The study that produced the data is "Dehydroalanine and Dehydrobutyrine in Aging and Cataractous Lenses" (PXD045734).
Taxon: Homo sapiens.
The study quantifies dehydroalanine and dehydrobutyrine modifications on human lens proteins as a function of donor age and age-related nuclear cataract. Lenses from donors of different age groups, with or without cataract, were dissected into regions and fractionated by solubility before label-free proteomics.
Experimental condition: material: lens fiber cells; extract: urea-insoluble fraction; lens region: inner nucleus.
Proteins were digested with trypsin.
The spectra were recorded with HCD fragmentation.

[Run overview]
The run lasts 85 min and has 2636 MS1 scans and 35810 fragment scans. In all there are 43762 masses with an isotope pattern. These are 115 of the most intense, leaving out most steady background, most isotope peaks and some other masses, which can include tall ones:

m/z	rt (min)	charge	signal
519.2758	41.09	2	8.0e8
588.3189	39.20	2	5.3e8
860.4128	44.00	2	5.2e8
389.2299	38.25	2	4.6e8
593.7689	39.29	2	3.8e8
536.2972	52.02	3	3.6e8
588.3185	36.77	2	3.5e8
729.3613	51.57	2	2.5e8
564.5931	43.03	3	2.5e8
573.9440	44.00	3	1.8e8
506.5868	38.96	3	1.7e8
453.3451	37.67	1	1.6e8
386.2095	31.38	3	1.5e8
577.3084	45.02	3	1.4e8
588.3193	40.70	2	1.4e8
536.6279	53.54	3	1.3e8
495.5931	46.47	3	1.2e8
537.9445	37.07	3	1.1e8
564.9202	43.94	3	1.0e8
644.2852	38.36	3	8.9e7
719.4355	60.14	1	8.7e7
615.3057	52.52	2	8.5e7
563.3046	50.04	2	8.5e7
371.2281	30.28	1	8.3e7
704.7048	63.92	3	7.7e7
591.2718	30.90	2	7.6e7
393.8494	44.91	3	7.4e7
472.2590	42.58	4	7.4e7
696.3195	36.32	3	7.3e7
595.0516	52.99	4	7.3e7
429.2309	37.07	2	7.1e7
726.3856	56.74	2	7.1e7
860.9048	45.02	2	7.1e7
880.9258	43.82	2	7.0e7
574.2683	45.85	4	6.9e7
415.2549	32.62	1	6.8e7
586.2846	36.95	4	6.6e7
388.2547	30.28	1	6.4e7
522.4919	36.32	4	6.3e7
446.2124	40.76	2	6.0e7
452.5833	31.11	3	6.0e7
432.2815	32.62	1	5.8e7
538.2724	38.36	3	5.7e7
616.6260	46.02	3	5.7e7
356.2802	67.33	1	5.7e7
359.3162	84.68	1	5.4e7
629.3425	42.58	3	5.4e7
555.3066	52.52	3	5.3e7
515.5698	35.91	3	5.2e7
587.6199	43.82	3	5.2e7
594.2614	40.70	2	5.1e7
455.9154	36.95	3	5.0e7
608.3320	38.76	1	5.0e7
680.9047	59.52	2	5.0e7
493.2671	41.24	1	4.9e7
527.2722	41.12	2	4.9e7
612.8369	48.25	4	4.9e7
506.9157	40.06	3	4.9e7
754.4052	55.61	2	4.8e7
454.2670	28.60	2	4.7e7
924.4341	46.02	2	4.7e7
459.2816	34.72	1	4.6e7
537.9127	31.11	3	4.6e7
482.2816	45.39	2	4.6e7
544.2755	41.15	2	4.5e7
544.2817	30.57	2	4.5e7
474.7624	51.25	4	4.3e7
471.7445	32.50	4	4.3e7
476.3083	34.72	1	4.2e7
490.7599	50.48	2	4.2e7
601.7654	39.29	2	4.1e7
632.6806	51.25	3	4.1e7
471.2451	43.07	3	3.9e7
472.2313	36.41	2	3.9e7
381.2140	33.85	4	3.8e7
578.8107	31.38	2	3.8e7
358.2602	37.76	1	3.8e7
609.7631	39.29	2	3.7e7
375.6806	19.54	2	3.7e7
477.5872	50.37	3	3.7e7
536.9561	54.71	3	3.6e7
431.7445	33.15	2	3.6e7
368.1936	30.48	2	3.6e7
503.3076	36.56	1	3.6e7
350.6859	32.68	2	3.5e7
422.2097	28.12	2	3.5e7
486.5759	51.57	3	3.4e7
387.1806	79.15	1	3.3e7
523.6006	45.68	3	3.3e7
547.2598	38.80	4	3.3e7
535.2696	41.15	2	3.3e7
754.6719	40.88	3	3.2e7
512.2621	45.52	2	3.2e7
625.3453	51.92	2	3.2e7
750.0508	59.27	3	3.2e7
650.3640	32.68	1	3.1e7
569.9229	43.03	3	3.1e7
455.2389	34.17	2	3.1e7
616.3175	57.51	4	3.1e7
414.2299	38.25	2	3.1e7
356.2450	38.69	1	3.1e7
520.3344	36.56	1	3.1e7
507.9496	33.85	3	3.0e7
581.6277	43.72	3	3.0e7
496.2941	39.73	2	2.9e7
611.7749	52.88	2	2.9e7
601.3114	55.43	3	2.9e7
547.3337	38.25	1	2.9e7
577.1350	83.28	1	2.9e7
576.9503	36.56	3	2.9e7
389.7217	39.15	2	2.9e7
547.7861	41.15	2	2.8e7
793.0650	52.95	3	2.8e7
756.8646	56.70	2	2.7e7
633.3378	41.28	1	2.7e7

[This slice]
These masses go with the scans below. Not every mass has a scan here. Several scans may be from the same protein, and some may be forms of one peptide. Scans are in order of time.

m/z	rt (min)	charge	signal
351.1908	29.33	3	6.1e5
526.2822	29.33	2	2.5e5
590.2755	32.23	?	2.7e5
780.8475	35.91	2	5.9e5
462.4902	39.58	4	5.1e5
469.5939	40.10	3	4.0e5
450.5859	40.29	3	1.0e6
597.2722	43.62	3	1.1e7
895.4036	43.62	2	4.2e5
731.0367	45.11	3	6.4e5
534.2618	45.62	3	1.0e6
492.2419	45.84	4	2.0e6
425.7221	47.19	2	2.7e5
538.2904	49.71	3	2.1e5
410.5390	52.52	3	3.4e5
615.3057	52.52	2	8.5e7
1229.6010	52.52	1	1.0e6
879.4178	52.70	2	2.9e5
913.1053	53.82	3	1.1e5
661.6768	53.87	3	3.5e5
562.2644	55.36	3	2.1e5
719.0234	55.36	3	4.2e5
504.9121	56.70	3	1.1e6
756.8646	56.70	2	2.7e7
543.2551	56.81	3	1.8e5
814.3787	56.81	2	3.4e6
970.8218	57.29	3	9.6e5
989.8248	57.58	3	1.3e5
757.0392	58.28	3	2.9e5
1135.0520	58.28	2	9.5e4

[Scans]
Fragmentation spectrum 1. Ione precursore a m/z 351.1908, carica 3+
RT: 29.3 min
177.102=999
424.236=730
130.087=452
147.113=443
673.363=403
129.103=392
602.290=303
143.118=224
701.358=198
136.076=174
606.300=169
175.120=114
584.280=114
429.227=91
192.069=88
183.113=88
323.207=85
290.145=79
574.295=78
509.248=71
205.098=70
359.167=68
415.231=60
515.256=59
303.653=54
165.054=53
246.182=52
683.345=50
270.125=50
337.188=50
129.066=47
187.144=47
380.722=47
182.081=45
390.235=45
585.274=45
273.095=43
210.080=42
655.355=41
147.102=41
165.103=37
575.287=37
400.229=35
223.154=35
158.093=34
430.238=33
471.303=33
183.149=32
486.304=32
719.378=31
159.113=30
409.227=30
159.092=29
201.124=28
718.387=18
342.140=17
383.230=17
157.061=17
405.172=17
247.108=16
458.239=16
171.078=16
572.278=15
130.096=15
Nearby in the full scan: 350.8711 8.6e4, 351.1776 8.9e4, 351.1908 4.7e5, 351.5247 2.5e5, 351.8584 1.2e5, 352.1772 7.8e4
Assigned peaks: 129.103 = y1-H2O, 130.087 = y1-NH3, 147.113 = y1, 177.102 = a2, 205.098 = b2, 246.182 = y2, 323.207 = y6++, 359.167 = int SDR, 380.722 = y7++, 390.235 = y4, 400.229 = int RVGS, 415.231 = y8-H2O++, 424.236 = y8++, 458.239 = int SDRV
Ranking:
- GFSDRVGSVK (99%)

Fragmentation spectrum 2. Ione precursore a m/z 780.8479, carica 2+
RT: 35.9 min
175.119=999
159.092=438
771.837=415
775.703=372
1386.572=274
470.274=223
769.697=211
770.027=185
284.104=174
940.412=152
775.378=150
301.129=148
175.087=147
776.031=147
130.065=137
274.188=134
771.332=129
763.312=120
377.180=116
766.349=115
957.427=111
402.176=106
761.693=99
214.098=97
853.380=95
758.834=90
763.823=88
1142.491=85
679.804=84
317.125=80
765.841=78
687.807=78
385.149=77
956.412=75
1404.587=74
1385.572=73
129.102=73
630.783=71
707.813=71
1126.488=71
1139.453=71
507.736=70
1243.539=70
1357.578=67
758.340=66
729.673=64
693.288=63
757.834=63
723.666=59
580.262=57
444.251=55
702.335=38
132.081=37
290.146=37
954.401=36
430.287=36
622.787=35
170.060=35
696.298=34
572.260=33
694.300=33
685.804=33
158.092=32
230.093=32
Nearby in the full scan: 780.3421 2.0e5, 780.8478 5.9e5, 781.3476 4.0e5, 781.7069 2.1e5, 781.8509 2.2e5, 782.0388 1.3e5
Assigned peaks: 158.092 = y1-NH3, 159.092 = immonium W, 175.119 = y1, 284.104 = b2-NH3, 290.146 = y2, 301.129 = b2, 377.180 = y3, 385.149 = b3-NH3, 402.176 = b3, 580.262 = y9++, 630.783 = y10++, 687.807 = y11++, 766.349 = y6-NH3, 771.837 = precursor-H2O++, 853.380 = y7-NH3, 940.412 = y8-NH3, 957.427 = y8, 1142.491 = y9-NH3, 1243.539 = y10-NH3, 1357.578 = y11-NH3, 1386.572 = b11
Ranking:
- WNTW(+15.99)SSSYRSDR (75%)

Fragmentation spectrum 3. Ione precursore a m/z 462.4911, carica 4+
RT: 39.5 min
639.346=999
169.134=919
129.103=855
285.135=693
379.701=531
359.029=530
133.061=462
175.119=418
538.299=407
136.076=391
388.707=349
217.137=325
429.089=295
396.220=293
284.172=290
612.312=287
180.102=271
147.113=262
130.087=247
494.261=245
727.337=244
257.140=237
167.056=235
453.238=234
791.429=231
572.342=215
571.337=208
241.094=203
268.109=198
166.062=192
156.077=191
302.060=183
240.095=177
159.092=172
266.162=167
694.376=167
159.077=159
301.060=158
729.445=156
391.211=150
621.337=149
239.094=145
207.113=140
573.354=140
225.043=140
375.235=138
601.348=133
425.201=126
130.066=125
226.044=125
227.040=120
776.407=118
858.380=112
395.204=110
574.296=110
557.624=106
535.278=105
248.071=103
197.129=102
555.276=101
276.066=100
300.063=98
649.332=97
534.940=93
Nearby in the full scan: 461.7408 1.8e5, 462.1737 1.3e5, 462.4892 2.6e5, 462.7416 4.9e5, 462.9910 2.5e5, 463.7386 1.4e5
Assigned peaks: 129.103 = y1-H2O, 130.087 = y1-NH3, 147.113 = y1, 197.129 = b2-CH4SO, 207.113 = y3++, 266.162 = y2-H2O, 284.172 = y2, 395.204 = y3-H2O, 612.312 = y5, 727.337 = y6, 858.380 = y7
Ranking:
- LM(+15.99)SFRPIKMDAQEHK (20%)
- LMSFRP(+15.99)IKMDAQEHK (10%)
- LMSFRPIKM(+15.99)DAQEHK (5%)

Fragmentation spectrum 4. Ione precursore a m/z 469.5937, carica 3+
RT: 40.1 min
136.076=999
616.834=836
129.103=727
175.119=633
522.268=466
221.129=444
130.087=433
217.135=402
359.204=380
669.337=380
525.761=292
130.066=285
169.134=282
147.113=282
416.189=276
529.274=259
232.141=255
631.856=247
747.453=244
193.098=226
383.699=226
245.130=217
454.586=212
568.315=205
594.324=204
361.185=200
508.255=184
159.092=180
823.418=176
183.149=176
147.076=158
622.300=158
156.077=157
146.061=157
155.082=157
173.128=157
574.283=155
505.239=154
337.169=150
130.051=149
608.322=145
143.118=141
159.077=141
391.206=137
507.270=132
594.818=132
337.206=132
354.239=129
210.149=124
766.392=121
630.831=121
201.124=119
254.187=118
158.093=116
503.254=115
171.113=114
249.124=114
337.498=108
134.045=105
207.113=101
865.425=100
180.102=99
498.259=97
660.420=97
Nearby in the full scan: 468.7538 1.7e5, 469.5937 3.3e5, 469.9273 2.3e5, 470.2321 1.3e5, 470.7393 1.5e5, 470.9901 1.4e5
Assigned peaks: 129.103 = y1-H2O, 130.087 = y1-NH3, 147.113 = y1, 416.189 = b3, 525.761 = b8++, 529.274 = b4, 574.283 = b9++, 630.831 = b10++, 631.856 = y10++, 660.420 = y5, 747.453 = y6
Ranking:
- (+57.02)-SDRLMSFRPIK (60%)
- SD(+57.02)RLMSFRPIK (15%)

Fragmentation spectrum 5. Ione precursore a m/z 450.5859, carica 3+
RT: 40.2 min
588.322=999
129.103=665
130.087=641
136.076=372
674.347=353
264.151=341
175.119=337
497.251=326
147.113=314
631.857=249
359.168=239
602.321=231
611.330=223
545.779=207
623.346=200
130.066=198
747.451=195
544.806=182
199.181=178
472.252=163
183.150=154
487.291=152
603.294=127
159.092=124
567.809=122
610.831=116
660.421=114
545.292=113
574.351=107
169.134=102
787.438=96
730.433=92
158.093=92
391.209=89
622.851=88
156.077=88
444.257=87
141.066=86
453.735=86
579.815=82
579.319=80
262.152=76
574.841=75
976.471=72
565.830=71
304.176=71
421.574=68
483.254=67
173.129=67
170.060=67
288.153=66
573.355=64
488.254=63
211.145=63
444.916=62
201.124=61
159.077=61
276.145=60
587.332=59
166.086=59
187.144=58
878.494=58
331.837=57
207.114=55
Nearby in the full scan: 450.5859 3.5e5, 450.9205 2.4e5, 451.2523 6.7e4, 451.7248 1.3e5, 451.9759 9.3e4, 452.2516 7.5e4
Assigned peaks: 129.103 = y1-H2O, 130.087 = y1-NH3, 147.113 = y1, 359.168 = b3, 391.209 = int SFR, 421.574 = y10+++, 444.257 = a4, 472.252 = b4, 487.291 = y8-H2O++, 497.251 = b8++, 545.779 = b9++, 565.830 = y9-NH3++, 602.321 = b10++, 603.294 = b5, 622.851 = y10-H2O++, 623.346 = y10-NH3++, 631.857 = y10++, 660.421 = y5, 730.433 = y6-NH3, 747.451 = y6, 878.494 = y7, 976.471 = b8-NH3
Ranking:
- SDRLMSFRPIK (99%)

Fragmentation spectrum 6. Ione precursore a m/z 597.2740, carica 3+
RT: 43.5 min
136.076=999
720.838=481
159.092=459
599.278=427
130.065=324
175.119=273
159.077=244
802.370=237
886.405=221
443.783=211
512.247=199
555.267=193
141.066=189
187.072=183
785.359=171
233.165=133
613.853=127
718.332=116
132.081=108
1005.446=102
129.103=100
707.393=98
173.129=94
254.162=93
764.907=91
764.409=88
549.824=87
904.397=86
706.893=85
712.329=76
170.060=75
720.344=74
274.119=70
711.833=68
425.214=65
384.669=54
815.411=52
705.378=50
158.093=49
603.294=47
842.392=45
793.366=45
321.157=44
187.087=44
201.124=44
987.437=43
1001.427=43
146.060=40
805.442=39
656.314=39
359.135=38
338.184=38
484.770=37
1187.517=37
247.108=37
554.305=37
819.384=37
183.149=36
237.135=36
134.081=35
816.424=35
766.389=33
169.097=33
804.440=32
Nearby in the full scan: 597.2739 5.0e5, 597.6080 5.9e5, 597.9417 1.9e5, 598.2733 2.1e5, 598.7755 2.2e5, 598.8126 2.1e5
Assigned peaks: 136.076 = immonium Y, 158.093 = y1-NH3, 159.077 = a2, 159.092 = immonium W, 175.119 = y1, 187.072 = b2, 254.162 = int PR, 274.119 = int WS, 321.157 = y2-NH3, 338.184 = y2, 384.669 = y6-NH3++, 425.214 = y3, 512.247 = y4, 555.267 = int PRWN(+0.98), 599.278 = y5, 603.294 = b5, 656.314 = int PRWN(+0.98)T, 711.833 = y11-H2O++, 712.329 = y11-NH3++, 720.838 = y11++, 785.359 = y6, 793.366 = y12-H2O++, 802.370 = y12++, 842.392 = int PRWN(+0.98)TW, 886.405 = y7, 904.397 = b7, 987.437 = b8-H2O, 1001.427 = y8, 1005.446 = b8, 1187.517 = y9
Ranking:
- GEYPRWN(+0.98)TWSSSYR (99%)

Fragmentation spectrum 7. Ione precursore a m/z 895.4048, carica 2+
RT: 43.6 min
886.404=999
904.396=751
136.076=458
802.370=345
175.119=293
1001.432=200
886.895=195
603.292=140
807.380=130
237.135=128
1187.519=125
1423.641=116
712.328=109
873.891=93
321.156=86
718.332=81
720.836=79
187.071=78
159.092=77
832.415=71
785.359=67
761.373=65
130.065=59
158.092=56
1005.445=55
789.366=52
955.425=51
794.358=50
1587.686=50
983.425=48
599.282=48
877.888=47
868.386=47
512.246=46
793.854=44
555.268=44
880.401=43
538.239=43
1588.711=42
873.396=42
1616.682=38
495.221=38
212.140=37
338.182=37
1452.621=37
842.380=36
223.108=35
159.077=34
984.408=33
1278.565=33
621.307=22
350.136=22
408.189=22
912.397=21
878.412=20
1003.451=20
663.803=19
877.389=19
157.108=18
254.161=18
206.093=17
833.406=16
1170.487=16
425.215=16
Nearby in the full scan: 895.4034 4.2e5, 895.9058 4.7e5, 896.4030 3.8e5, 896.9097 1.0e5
Same neutral mass as scan 6, in a different charge state and at about the same time. Shared peaks include scan 6's y4, y5, y6, y7, y8, y9, y11++ and y12++.
Assigned peaks: 136.076 = immonium Y, 157.108 = y1-H2O, 158.092 = y1-NH3, 159.077 = a2, 159.092 = immonium W, 175.119 = y1, 187.071 = b2, 254.161 = int PR, 321.156 = y2-NH3, 338.182 = y2, 350.136 = b3, 408.189 = y3-NH3, 425.215 = y3, 495.221 = y4-NH3, 512.246 = y4, 555.268 = int PRWN(+0.98), 599.282 = y5, 603.292 = b5, 663.803 = y10-NH3++, 712.328 = y11-NH3++, 720.836 = y11++, 761.373 = a6, 785.359 = y6, 789.366 = b6, 793.854 = y12-NH3++, 794.358 = y12-NH3++ isotope, 802.370 = y12++, 868.386 = y7-H2O, 886.404 = y7, 886.895 = precursor-NH3++, 904.396 = b7, 983.425 = y8-H2O, 984.408 = y8-NH3, 1001.432 = y8, 1005.445 = b8, 1170.487 = y9-NH3, 1187.519 = y9, 1278.565 = b10, 1423.641 = y11-NH3, 1452.621 = b12
Ranking:
- GEYPRWN(+0.98)TWSSSYR (99%)

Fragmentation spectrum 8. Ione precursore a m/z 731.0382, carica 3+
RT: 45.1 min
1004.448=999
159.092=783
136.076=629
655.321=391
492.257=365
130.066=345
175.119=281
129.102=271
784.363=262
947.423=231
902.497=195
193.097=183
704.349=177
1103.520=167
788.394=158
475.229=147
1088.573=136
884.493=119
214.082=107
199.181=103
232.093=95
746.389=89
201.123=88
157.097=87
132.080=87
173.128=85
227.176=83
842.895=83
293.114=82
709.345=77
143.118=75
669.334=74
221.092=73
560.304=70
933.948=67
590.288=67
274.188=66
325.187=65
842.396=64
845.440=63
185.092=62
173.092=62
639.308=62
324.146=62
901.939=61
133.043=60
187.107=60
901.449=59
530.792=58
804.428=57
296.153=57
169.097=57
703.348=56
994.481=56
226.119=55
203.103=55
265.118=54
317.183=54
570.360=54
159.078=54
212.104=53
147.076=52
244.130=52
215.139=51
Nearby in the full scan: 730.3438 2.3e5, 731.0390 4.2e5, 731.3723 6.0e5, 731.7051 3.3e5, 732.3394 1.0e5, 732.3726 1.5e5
Assigned peaks: 129.102 = a2, 136.076 = immonium Y, 157.097 = b2, 159.078 = int GT, 159.092 = immonium W, 169.097 = int SV-H2O, 175.119 = y1, 187.107 = int SV, 193.097 = int GY-CO, 214.082 = int SSG-H2O, 221.092 = int GY, 226.119 = b3-H2O, 232.093 = int SSG, 244.130 = b3, 265.118 = int YQ(+0.98)-CO, 293.114 = int YQ(+0.98), 325.187 = b4-H2O, 475.229 = y4-NH3, 492.257 = y4, 570.360 = b6, 655.321 = y5, 784.363 = y6, 884.493 = b10-H2O, 902.497 = b10, 947.423 = y7, 1004.448 = y8, 1088.573 = b11, 1103.520 = y9
Ranking:
- VGSVKVSSGTWVGYQ(+0.98)YPGYR (99%)

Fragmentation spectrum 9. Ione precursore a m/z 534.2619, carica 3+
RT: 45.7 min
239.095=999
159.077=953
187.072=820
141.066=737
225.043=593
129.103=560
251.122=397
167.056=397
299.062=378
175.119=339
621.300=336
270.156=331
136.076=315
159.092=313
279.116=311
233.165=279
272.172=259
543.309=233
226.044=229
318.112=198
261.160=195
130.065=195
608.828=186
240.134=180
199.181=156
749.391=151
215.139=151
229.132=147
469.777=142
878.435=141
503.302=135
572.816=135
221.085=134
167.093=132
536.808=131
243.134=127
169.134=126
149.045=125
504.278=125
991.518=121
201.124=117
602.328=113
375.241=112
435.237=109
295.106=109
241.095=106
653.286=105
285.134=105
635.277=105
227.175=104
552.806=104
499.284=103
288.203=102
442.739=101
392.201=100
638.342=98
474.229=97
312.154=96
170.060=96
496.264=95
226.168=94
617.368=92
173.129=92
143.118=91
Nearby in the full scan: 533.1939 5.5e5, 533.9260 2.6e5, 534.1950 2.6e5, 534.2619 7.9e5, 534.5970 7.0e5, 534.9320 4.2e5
Assigned peaks: none made
Ranking: unassigned

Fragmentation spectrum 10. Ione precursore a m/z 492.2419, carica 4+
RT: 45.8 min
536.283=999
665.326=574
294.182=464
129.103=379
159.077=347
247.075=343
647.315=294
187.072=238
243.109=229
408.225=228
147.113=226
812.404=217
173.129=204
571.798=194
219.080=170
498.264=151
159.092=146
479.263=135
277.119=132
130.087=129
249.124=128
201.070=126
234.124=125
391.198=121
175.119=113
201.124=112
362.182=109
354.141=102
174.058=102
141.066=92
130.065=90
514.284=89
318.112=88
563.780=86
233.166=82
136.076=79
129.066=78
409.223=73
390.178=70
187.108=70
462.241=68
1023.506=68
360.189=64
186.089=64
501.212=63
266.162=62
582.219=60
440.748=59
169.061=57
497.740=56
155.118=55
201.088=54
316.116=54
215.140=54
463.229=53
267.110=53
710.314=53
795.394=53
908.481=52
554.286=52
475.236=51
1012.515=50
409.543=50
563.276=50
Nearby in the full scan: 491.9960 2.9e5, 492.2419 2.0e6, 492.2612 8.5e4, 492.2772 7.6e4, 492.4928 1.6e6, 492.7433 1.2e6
Assigned peaks: 129.066 = int GA, 129.103 = y1-H2O, 130.087 = y1-NH3, 147.113 = y1, 159.077 = int DA-CO, 173.129 = int IS-CO, 186.089 = int AN, 187.072 = int DA, 201.088 = int AQ(+0.98), 201.124 = int IS, 219.080 = a2, 243.109 = int GAN, 247.075 = b2, 249.124 = int FE-CO, 266.162 = int HK, 267.110 = int EH, 277.119 = int FE, 294.182 = y2, 316.116 = int DAQ(+0.98), 318.112 = b3, 390.178 = int GANF, 391.198 = y3-NH3, 408.225 = y3, 479.263 = y4, 536.283 = y5, 647.315 = y6-H2O, 665.326 = y6, 1012.515 = y9
Ranking:
- MDAQ(+0.98)EHKISLFEGANFK (60%)
- MDAQEHKISLFEGANFK with an M+1 precursor (30%)

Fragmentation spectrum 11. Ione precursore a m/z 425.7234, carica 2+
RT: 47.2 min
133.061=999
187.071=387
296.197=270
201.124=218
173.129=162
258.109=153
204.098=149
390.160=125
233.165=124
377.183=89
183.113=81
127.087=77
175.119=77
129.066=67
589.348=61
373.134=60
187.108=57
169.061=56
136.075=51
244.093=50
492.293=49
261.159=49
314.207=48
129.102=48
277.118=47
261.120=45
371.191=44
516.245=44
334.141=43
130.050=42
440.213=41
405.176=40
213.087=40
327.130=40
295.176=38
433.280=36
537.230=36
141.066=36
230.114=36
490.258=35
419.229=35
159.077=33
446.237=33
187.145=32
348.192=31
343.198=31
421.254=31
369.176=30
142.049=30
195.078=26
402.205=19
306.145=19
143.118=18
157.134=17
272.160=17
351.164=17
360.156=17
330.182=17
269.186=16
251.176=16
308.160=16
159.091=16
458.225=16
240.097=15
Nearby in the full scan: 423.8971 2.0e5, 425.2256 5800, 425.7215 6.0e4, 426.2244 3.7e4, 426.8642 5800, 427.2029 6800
Assigned peaks: 129.066 = int GA, 133.061 = y1, 173.129 = a2, 183.113 = b2-H2O, 187.071 = y2-NH3, 201.124 = b2, 204.098 = y2, 233.165 = int LF-CO, 240.097 = int EGA-H2O, 244.093 = y3-NH3, 258.109 = int EGA, 261.120 = y3, 261.159 = int LF, 277.118 = int FE, 296.197 = b3-H2O, 314.207 = b3, 330.182 = int SLF-H2O, 334.141 = int FEG, 348.192 = int SLF, 373.134 = y4-NH3, 390.160 = y4, 405.176 = int FEGA, 537.230 = y5
Ranking:
- ISLFEGAN (99%)

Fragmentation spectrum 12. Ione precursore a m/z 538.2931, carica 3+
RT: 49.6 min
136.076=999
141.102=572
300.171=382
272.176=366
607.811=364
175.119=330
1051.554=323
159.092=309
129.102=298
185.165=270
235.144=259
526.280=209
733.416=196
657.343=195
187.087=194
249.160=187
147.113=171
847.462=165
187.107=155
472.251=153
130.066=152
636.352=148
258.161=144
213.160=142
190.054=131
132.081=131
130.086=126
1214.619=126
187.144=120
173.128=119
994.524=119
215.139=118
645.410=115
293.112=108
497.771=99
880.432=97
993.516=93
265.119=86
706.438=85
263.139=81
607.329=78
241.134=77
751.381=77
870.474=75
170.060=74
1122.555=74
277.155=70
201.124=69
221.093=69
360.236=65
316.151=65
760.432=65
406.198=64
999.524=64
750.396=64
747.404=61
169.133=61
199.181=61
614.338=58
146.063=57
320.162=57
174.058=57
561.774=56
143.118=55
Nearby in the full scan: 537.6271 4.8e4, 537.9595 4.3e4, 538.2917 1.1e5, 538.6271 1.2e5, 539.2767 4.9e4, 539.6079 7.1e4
Assigned peaks: 129.102 = y1-H2O, 130.086 = y1-NH3, 136.076 = immonium Y, 147.113 = y1, 159.092 = immonium W, 187.107 = y4-NH3++, 221.093 = int YG, 235.144 = int VY-CO, 263.139 = int VY, 272.176 = a2, 300.171 = b2, 320.162 = int VYG, 497.771 = y9++, 526.280 = y10++, 607.811 = y11++, 645.410 = y6, 657.343 = y12++, 760.432 = y7, 847.462 = y8, 994.524 = y9, 1051.554 = y10, 1214.619 = y11
Ranking:
- LWVYGFSDRVGSVK (99%)

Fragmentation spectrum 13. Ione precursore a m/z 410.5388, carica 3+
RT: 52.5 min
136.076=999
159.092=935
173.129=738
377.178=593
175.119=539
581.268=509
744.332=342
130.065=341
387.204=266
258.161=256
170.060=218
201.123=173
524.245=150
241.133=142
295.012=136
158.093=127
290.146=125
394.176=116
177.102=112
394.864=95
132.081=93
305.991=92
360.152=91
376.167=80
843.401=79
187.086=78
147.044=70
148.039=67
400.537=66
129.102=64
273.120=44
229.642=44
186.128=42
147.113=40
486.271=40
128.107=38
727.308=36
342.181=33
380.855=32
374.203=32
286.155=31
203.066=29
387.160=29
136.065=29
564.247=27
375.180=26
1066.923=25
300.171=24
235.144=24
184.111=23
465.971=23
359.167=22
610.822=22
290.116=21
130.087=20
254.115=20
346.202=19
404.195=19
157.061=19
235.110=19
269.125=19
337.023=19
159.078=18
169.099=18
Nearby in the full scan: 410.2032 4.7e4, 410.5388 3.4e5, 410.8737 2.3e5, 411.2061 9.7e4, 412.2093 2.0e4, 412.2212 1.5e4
Assigned peaks: 136.076 = immonium Y, 158.093 = y1-NH3, 159.092 = immonium W, 173.129 = a2, 175.119 = y1, 201.123 = b2, 203.066 = int SD, 235.110 = int FS, 254.115 = y4-NH3++, 258.161 = int WV-CO, 273.120 = y2-NH3, 286.155 = int WV, 290.146 = y2, 300.171 = int LW, 359.167 = y3-H2O, 360.152 = y3-NH3, 377.178 = y3, 387.204 = b3, 486.271 = b4, 524.245 = y4, 564.247 = y5-NH3, 581.268 = y5, 727.308 = y6-NH3, 744.332 = y6, 843.401 = y7
Ranking:
- SLWVYGFSDR (99%)

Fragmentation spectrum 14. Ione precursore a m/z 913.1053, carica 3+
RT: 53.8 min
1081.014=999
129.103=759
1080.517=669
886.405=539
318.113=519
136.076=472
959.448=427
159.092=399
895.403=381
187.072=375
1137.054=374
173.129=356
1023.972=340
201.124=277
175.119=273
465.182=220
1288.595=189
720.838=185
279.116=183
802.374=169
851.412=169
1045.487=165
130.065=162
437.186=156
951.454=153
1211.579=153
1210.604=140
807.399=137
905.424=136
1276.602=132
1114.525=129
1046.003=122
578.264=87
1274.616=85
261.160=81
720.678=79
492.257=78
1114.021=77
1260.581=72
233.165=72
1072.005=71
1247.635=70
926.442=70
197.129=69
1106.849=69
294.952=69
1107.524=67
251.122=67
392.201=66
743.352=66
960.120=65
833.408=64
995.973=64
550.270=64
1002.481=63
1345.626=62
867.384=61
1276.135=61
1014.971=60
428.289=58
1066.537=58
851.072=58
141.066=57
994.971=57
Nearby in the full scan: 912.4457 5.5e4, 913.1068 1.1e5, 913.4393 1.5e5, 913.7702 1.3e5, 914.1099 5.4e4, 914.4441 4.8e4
Compared with scan 6, this peptide measures about 947.49 Da heavier. The peaks in common include that scan's b2, y1, y7, y11++ and y12++.
Assigned peaks: 136.076 = immonium Y, 159.092 = immonium W, 175.119 = y1, 187.072 = b2, 233.165 = int FI-CO, 251.122 = int MF-CO, 261.160 = int FI, 279.116 = int MF, 318.113 = b3, 392.201 = int MFI, 437.186 = a4, 465.182 = b4, 550.270 = a5, 578.264 = b5, 720.838 = y11++, 802.374 = y12++, 807.399 = y19+++, 851.072 = y20+++, 851.412 = y20+++ isotope, 886.405 = y7, 895.403 = y14++, 926.442 = b15++, 959.448 = y15++, 1014.971 = y16-H2O++, 1023.972 = y16++, 1072.005 = y17-NH3++, 1080.517 = y17++, 1081.014 = y17++ isotope, 1137.054 = y18++
Ranking:
- GEMFILEKGEYPRWN(+0.98)TWSSSYR (98%)

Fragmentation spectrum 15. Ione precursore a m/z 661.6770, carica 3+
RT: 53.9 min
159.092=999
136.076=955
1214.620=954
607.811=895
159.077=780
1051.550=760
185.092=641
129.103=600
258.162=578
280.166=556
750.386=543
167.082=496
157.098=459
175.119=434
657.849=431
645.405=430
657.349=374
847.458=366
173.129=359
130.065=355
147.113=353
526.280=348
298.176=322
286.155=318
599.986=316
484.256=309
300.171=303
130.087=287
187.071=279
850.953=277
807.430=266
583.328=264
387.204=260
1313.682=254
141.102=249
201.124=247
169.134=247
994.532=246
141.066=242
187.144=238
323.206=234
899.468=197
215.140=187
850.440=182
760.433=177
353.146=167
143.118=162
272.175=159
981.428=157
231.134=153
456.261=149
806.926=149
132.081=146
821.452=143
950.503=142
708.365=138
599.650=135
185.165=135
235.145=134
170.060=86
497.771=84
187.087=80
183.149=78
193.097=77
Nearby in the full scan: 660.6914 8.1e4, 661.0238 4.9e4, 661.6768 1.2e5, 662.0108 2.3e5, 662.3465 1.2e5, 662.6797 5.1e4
Against scan 12, this peptide measures about 370.15 Da heavier. Recurring here: scan 12's y8, y9, y9++, y10, y10++, y11, y11++ and y12++.
Assigned peaks: 129.103 = y1-H2O, 130.087 = y1-NH3, 136.076 = immonium Y, 147.113 = y1, 157.098 = int VG, 159.077 = a2, 159.092 = immonium W, 167.082 = int PS-H2O, 173.129 = int SL-CO, 185.092 = int PS, 187.071 = b2, 201.124 = int SL, 258.162 = int WV-CO, 272.175 = int LW-CO, 280.166 = int PSL-H2O, 286.155 = int WV, 298.176 = int PSL, 300.171 = int LW, 323.206 = y6++, 353.146 = b4-H2O, 387.204 = int SLW, 484.256 = int PSLW, 497.771 = y9++, 526.280 = y10++, 583.328 = int PSLWV, 599.650 = y16+++, 607.811 = y11++, 645.405 = y6, 657.349 = y12++, 657.849 = y12++ isotope, 750.386 = y13++, 760.433 = y7, 806.926 = y14++, 807.430 = y14++ isotope, 847.458 = y8, 850.440 = y15++, 994.532 = y9, 1051.550 = y10, 1214.620 = y11, 1313.682 = y12
Ranking:
- DAPSLWVYGFSDRVGSVK (99%)

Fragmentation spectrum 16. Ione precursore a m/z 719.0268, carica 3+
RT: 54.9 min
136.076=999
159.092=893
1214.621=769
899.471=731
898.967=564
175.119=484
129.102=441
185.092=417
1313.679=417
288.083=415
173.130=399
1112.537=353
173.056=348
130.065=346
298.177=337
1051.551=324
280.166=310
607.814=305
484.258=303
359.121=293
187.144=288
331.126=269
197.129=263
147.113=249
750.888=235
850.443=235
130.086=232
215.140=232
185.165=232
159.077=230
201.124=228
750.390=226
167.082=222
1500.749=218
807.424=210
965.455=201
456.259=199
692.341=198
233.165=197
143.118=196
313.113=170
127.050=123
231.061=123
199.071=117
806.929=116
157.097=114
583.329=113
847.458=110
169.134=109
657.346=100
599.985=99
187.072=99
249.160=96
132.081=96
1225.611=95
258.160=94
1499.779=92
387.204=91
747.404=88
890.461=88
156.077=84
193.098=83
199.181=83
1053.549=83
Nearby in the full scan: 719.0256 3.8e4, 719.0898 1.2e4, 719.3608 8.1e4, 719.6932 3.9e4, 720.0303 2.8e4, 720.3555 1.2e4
Relative to scan 15, the neutral mass is about 172.05 Da heavier. Recurring here: scan 15's y10, y11, y11++, y12, y12++, y13++, y14++ and y15++. Shifted by that mass: scan 15's b2 to 359.121 (b4 here).
Assigned peaks: 129.102 = y1-H2O, 130.086 = y1-NH3, 136.076 = immonium Y, 147.113 = y1, 157.097 = int VG, 159.077 = int DA-CO, 159.092 = immonium W, 167.082 = int PS-H2O, 173.056 = b2, 173.130 = int SL-CO, 185.092 = int PS, 187.072 = int DA, 201.124 = int SL, 231.061 = int DD, 280.166 = int PSL-H2O, 288.083 = b3, 298.177 = int PSL, 331.126 = a4, 359.121 = b4, 387.204 = int SLW, 484.258 = int PSLW, 607.814 = y11++, 657.346 = y12++, 750.390 = y13++, 750.888 = y13++ isotope, 806.929 = y14++, 807.424 = y14++ isotope, 847.458 = y8, 850.443 = y15++, 890.461 = y16-NH3++, 898.967 = y16++, 899.471 = y16++ isotope, 1051.551 = y10, 1214.621 = y11, 1313.679 = y12, 1499.779 = y13
Ranking:
- GDDAPSLWVYGFSDRVGSVK (99%)

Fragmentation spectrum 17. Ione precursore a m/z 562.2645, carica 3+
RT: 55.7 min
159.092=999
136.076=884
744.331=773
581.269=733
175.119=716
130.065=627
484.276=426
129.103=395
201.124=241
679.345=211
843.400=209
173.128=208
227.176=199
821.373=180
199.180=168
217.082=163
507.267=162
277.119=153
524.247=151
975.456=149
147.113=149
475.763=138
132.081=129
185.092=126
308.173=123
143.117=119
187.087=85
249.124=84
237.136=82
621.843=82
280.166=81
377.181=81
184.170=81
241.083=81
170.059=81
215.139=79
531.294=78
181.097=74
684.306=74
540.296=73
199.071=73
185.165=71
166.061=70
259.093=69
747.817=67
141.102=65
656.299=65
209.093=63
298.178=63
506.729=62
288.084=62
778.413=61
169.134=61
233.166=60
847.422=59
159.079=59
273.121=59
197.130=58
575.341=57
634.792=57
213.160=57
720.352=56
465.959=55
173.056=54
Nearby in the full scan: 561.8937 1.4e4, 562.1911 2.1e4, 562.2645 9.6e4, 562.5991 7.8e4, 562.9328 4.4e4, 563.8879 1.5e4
Relative to scan 13, the neutral mass is about 455.18 Da heavier. The peaks in common include that scan's y1, y3, y4, y5, y6 and y7.
Assigned peaks: 136.076 = immonium Y, 159.092 = immonium W, 173.056 = b2, 173.128 = int SL-CO, 175.119 = y1, 185.092 = int PS, 201.124 = int SL, 273.121 = y2-NH3, 280.166 = int PSL-H2O, 288.084 = b3, 298.178 = int PSL, 377.181 = y3, 506.729 = y8-NH3++, 524.247 = y4, 581.269 = y5, 744.331 = y6, 843.400 = y7
Ranking:
- GDDAPSLWVYGFSDR (99%)

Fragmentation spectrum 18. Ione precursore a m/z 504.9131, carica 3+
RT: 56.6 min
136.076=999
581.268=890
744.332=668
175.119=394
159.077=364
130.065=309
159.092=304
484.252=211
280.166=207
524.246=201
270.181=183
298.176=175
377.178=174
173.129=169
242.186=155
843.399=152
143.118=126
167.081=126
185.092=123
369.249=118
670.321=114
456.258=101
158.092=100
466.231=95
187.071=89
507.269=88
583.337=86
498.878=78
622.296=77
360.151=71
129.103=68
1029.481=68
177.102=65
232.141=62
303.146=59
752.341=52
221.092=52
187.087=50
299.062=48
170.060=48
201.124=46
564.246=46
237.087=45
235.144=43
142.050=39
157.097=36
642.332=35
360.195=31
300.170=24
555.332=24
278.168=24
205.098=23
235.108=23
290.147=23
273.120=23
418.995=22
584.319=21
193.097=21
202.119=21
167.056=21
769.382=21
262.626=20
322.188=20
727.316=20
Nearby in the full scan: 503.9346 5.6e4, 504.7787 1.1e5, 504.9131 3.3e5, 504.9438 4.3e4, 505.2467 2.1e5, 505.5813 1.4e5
Relative to scan 17, this peptide measures about 172.05 Da lighter. Shared peaks include that scan's y1, y3, y4, y5, y6 and y7.
Assigned peaks: 136.076 = immonium Y, 157.097 = int PS-CO, 158.092 = y1-NH3, 159.077 = a2, 159.092 = immonium W, 167.081 = int PS-H2O, 173.129 = int SL-CO, 175.119 = y1, 177.102 = int GF-CO, 185.092 = int PS, 187.071 = b2, 193.097 = int YG-CO, 201.124 = int SL, 205.098 = int GF, 221.092 = int YG, 235.108 = int FS, 262.626 = y4++, 273.120 = y2-NH3, 280.166 = int PSL-H2O, 290.147 = y2, 298.176 = int PSL, 300.170 = int LW, 360.151 = y3-NH3, 377.178 = y3, 466.231 = b5-H2O, 484.252 = int PSLW, 524.246 = y4, 564.246 = y5-NH3, 581.268 = y5, 670.321 = b6, 744.332 = y6, 769.382 = b7, 843.399 = y7, 1029.481 = y8
Ranking:
- DAPSLWVYGFSDR (99%)

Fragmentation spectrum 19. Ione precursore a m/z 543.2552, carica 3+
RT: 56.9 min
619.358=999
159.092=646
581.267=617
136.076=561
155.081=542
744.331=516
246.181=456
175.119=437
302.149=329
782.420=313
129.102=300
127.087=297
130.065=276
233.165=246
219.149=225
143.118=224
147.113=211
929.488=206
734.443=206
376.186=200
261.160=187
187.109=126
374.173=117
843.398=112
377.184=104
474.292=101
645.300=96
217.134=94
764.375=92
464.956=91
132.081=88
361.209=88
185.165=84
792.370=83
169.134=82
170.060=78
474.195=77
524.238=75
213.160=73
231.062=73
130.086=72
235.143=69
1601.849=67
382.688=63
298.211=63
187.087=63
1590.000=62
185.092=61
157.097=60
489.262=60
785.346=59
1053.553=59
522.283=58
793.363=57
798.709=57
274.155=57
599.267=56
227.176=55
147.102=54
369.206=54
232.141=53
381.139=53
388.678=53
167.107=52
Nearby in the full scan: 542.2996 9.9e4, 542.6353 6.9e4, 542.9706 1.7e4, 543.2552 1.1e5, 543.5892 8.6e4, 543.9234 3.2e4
Relative to scan 17, this peptide measures about 57.03 Da lighter. The peaks in common include that scan's y1, y5, y6 and y7. Moved by the same mass: that scan's b3 to 231.062 (b2 here).
Assigned peaks: 136.076 = immonium Y, 159.092 = immonium W, 175.119 = y1, 231.062 = b2, 381.139 = b4-H2O, 581.267 = y5, 599.267 = b6, 744.331 = y6, 785.346 = b7, 843.398 = y7
Ranking:
- DDAPSLWVYGFSDR (99%)

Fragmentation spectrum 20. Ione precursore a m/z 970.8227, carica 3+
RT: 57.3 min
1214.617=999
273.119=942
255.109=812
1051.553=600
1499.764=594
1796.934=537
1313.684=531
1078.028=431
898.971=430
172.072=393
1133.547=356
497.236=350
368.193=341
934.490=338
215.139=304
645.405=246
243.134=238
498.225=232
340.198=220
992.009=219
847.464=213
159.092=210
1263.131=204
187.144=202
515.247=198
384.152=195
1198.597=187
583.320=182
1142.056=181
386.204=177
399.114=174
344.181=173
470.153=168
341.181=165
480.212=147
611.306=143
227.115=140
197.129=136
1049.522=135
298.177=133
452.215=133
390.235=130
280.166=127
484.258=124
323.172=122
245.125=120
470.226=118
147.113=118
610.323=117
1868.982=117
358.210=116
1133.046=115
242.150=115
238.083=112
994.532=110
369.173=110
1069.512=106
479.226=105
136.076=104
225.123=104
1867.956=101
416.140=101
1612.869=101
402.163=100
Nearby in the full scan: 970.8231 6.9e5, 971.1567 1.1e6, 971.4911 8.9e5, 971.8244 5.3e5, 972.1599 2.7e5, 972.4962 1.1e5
Relative to scan 16, the neutral mass is about 755.39 Da heavier. The peaks in common include scan 16's y1, y8, y10, y11, y12, y13 and y16++.
Assigned peaks: 136.076 = immonium Y, 147.113 = y1, 159.092 = immonium W, 172.072 = b2, 187.144 = int TI-CO, 197.129 = int TI-H2O, 215.139 = int TI, 225.123 = int IE-H2O, 242.150 = int IQ, 243.134 = int IE, 245.125 = a3, 255.109 = b3-H2O, 273.119 = b3, 280.166 = int PSL-H2O, 298.177 = int PSL, 344.181 = int TIE, 358.210 = a4, 368.193 = b4-H2O, 369.173 = b4-NH3, 386.204 = b4, 390.235 = y4, 416.140 = int QGDD, 484.258 = int PSLW, 497.236 = b5-H2O, 498.225 = b5-NH3, 515.247 = b5, 610.323 = b6-H2O, 611.306 = b6-NH3, 645.405 = y6, 847.464 = y8, 898.971 = y16++, 934.490 = y17++, 992.009 = y18++, 994.532 = y9, 1049.522 = y19++, 1051.553 = y10, 1069.512 = y20-NH3++, 1078.028 = y20++, 1133.046 = y21-H2O++, 1133.547 = y21-NH3++, 1142.056 = y21++, 1198.597 = y22++, 1214.617 = y11, 1263.131 = y23++, 1313.684 = y12, 1499.764 = y13, 1796.934 = y16, 1867.956 = y17
Ranking:
- GNTIEIQGDDAPSLWVYGFSDRVGSVK (99%)

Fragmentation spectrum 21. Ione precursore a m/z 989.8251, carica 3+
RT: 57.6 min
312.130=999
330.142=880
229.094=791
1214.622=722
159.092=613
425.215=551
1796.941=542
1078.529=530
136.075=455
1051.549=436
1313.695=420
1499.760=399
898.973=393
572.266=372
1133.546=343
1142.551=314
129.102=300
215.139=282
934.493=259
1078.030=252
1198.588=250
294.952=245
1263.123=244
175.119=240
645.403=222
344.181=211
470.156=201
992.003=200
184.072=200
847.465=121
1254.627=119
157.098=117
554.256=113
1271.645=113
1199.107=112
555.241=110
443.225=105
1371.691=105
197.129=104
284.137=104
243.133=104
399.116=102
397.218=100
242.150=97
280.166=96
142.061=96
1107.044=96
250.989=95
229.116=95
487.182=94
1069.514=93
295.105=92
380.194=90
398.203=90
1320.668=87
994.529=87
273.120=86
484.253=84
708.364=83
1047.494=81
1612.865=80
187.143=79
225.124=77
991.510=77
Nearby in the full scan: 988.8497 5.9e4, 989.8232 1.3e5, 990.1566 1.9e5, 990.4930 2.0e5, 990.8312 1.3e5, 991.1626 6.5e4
Against scan 20, the neutral mass is about 57.01 Da heavier. Recurring here: that scan's y13, y16, y16++, y17++, y18++, y20++, y22++ and y23++. Moved by the same mass: scan 20's b5 to 572.266.
Assigned peaks: 129.102 = y1-H2O, 136.075 = immonium Y, 157.098 = int VG, 159.092 = immonium W, 187.143 = int TI-CO, 197.129 = int TI-H2O, 215.139 = int TI, 225.124 = int IE-H2O, 229.094 = b2, 242.150 = int IQ, 243.133 = int IE, 312.130 = b3-H2O, 330.142 = b3, 344.181 = int TIE, 425.215 = b4-H2O, 443.225 = b4, 484.253 = int PSLW, 554.256 = b5-H2O, 555.241 = b5-NH3, 572.266 = b5, 645.403 = y6, 847.465 = y8, 898.973 = y16++, 934.493 = y17++, 992.003 = y18++, 994.529 = y9, 1051.549 = y10, 1069.514 = y20-NH3++, 1078.030 = y20++, 1078.529 = y20++ isotope, 1133.546 = y21-NH3++, 1198.588 = y22++, 1214.622 = y11, 1263.123 = y23++, 1313.695 = y12, 1499.760 = y13, 1612.865 = y14, 1796.941 = y16
Ranking:
- (+57.02)-GNTIEIQGDDAPSLWVYGFSDRVGSVK (65%)

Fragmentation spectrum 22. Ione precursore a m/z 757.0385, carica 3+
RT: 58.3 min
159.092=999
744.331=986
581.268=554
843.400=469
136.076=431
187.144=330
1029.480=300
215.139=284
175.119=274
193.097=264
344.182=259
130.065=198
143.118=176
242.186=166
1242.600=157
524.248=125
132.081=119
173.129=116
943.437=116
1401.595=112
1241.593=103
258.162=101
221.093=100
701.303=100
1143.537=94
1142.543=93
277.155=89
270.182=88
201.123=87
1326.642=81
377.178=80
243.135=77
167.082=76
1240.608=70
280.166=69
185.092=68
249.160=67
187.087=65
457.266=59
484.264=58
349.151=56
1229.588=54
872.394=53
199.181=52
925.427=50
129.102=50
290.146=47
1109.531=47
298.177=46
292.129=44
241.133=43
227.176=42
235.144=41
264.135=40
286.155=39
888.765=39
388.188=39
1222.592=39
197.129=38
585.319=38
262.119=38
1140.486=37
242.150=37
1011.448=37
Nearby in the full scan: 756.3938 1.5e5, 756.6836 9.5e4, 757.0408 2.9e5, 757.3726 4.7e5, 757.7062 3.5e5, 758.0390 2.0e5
Compared with scan 17, this peptide measures about 584.32 Da heavier. Shared peaks include scan 17's y1, y3, y4, y5, y6 and y7. Shifted by that mass: scan 17's b3 to 872.394 (b8 here).
Assigned peaks: 136.076 = immonium Y, 159.092 = immonium W, 167.082 = int PS-H2O, 173.129 = int SL-CO, 175.119 = y1, 185.092 = int PS, 187.144 = a2, 193.097 = int YG-CO, 197.129 = b2-H2O, 201.123 = int SL, 215.139 = b2, 221.093 = int YG, 242.150 = int IQ, 243.135 = int IE, 258.162 = int WV-CO, 280.166 = int PSL-H2O, 286.155 = int WV, 290.146 = y2, 292.129 = int GFS, 298.177 = int PSL, 344.182 = b3, 377.178 = y3, 457.266 = b4, 524.248 = y4, 581.268 = y5, 585.319 = b5, 744.331 = y6, 843.400 = y7, 872.394 = b8, 925.427 = b9-H2O, 943.437 = b9, 1029.480 = y8, 1222.592 = b12-H2O, 1229.588 = y10, 1240.608 = b12, 1326.642 = y11
Ranking:
- TIEIQGDDAPSLWVYGFSDR (99%)

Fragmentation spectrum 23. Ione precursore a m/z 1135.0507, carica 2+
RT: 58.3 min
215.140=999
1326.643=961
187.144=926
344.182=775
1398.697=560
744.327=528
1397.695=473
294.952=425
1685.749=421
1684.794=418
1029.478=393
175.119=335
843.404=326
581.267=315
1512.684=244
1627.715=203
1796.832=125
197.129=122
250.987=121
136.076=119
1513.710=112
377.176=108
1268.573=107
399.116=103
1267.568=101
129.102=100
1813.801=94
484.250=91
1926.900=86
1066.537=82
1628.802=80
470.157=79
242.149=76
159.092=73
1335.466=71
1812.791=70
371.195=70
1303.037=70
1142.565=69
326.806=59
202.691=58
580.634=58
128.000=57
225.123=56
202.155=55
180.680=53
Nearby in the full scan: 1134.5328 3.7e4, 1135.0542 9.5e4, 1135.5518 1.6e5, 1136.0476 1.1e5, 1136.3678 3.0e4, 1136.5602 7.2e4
The same neutral mass as scan 22, in a different charge state and at about the same time. The peaks in common include that scan's b3, y1, y3, y5, y6, y7, y8 and y11.
Assigned peaks: 136.076 = immonium Y, 159.092 = immonium W, 175.119 = y1, 187.144 = a2, 197.129 = b2-H2O, 215.140 = b2, 242.149 = int IQ, 344.182 = b3, 371.195 = int EIQ, 377.176 = y3, 581.267 = y5, 744.327 = y6, 843.404 = y7, 1029.478 = y8, 1142.565 = y9, 1326.643 = y11, 1397.695 = y12, 1398.697 = y12 isotope, 1512.684 = y13, 1627.715 = y14, 1812.791 = y16, 1813.801 = y16 isotope
Ranking:
- TIEIQGDDAPSLWVYGFSDR (99%)

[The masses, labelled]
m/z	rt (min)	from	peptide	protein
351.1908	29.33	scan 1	GFSDRVGSVK	CRYBB1
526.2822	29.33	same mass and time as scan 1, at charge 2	GFSDRVGSVK	CRYBB1
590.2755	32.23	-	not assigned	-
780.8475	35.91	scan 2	WNTW(+15.99)SSSYRSDR (uncertain)	CRYBB1, if the peptide is right
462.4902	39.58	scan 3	LM(+15.99)SFRPIKMDAQEHK (only a guess)	CRYBB1, if the peptide is right
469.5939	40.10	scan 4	(+57.02)-SDRLMSFRPIK (uncertain)	CRYBB1, if the peptide is right
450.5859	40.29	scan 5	SDRLMSFRPIK	CRYBB1
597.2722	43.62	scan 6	GEYPRWN(+0.98)TWSSSYR	CRYBB1
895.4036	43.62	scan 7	GEYPRWN(+0.98)TWSSSYR	CRYBB1
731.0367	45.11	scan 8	VGSVKVSSGTWVGYQ(+0.98)YPGYR	CRYBB1
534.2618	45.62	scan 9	not assigned	-
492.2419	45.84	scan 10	MDAQ(+0.98)EHKISLFEGANFK (uncertain)	CRYBB1
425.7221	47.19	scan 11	ISLFEGAN	CRYBB1
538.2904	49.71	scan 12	LWVYGFSDRVGSVK	CRYBB1
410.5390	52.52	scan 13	SLWVYGFSDR	CRYBB1
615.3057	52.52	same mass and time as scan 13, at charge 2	SLWVYGFSDR	CRYBB1
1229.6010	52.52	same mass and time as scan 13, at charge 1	SLWVYGFSDR	CRYBB1
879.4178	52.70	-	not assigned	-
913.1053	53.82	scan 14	GEMFILEKGEYPRWN(+0.98)TWSSSYR	CRYBB1
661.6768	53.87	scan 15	DAPSLWVYGFSDRVGSVK	CRYBB1
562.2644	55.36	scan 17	GDDAPSLWVYGFSDR	CRYBB1
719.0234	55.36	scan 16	GDDAPSLWVYGFSDRVGSVK	CRYBB1
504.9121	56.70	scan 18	DAPSLWVYGFSDR	CRYBB1
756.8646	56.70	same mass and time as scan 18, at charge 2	DAPSLWVYGFSDR	CRYBB1
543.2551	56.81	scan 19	DDAPSLWVYGFSDR	CRYBB1
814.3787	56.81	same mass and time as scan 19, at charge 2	DDAPSLWVYGFSDR	CRYBB1
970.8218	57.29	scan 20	GNTIEIQGDDAPSLWVYGFSDRVGSVK	CRYBB1
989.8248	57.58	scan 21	(+57.02)-GNTIEIQGDDAPSLWVYGFSDRVGSVK (uncertain)	CRYBB1, if the peptide is right
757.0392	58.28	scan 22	TIEIQGDDAPSLWVYGFSDR	CRYBB1
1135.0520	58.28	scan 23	TIEIQGDDAPSLWVYGFSDR	CRYBB1

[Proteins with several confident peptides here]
- Scans 1, 5, 6, 7, 8, 10, 11, 12, 13, 14, 15, 16, 17, 18, 19, 20, 22 and 23: 16 peptides of Beta-crystallin B1 (CRYBB1, P53674). These scans cover residues 111-202 of its 252 residues. Scans 2, 3, 4 and 21 may belong here too.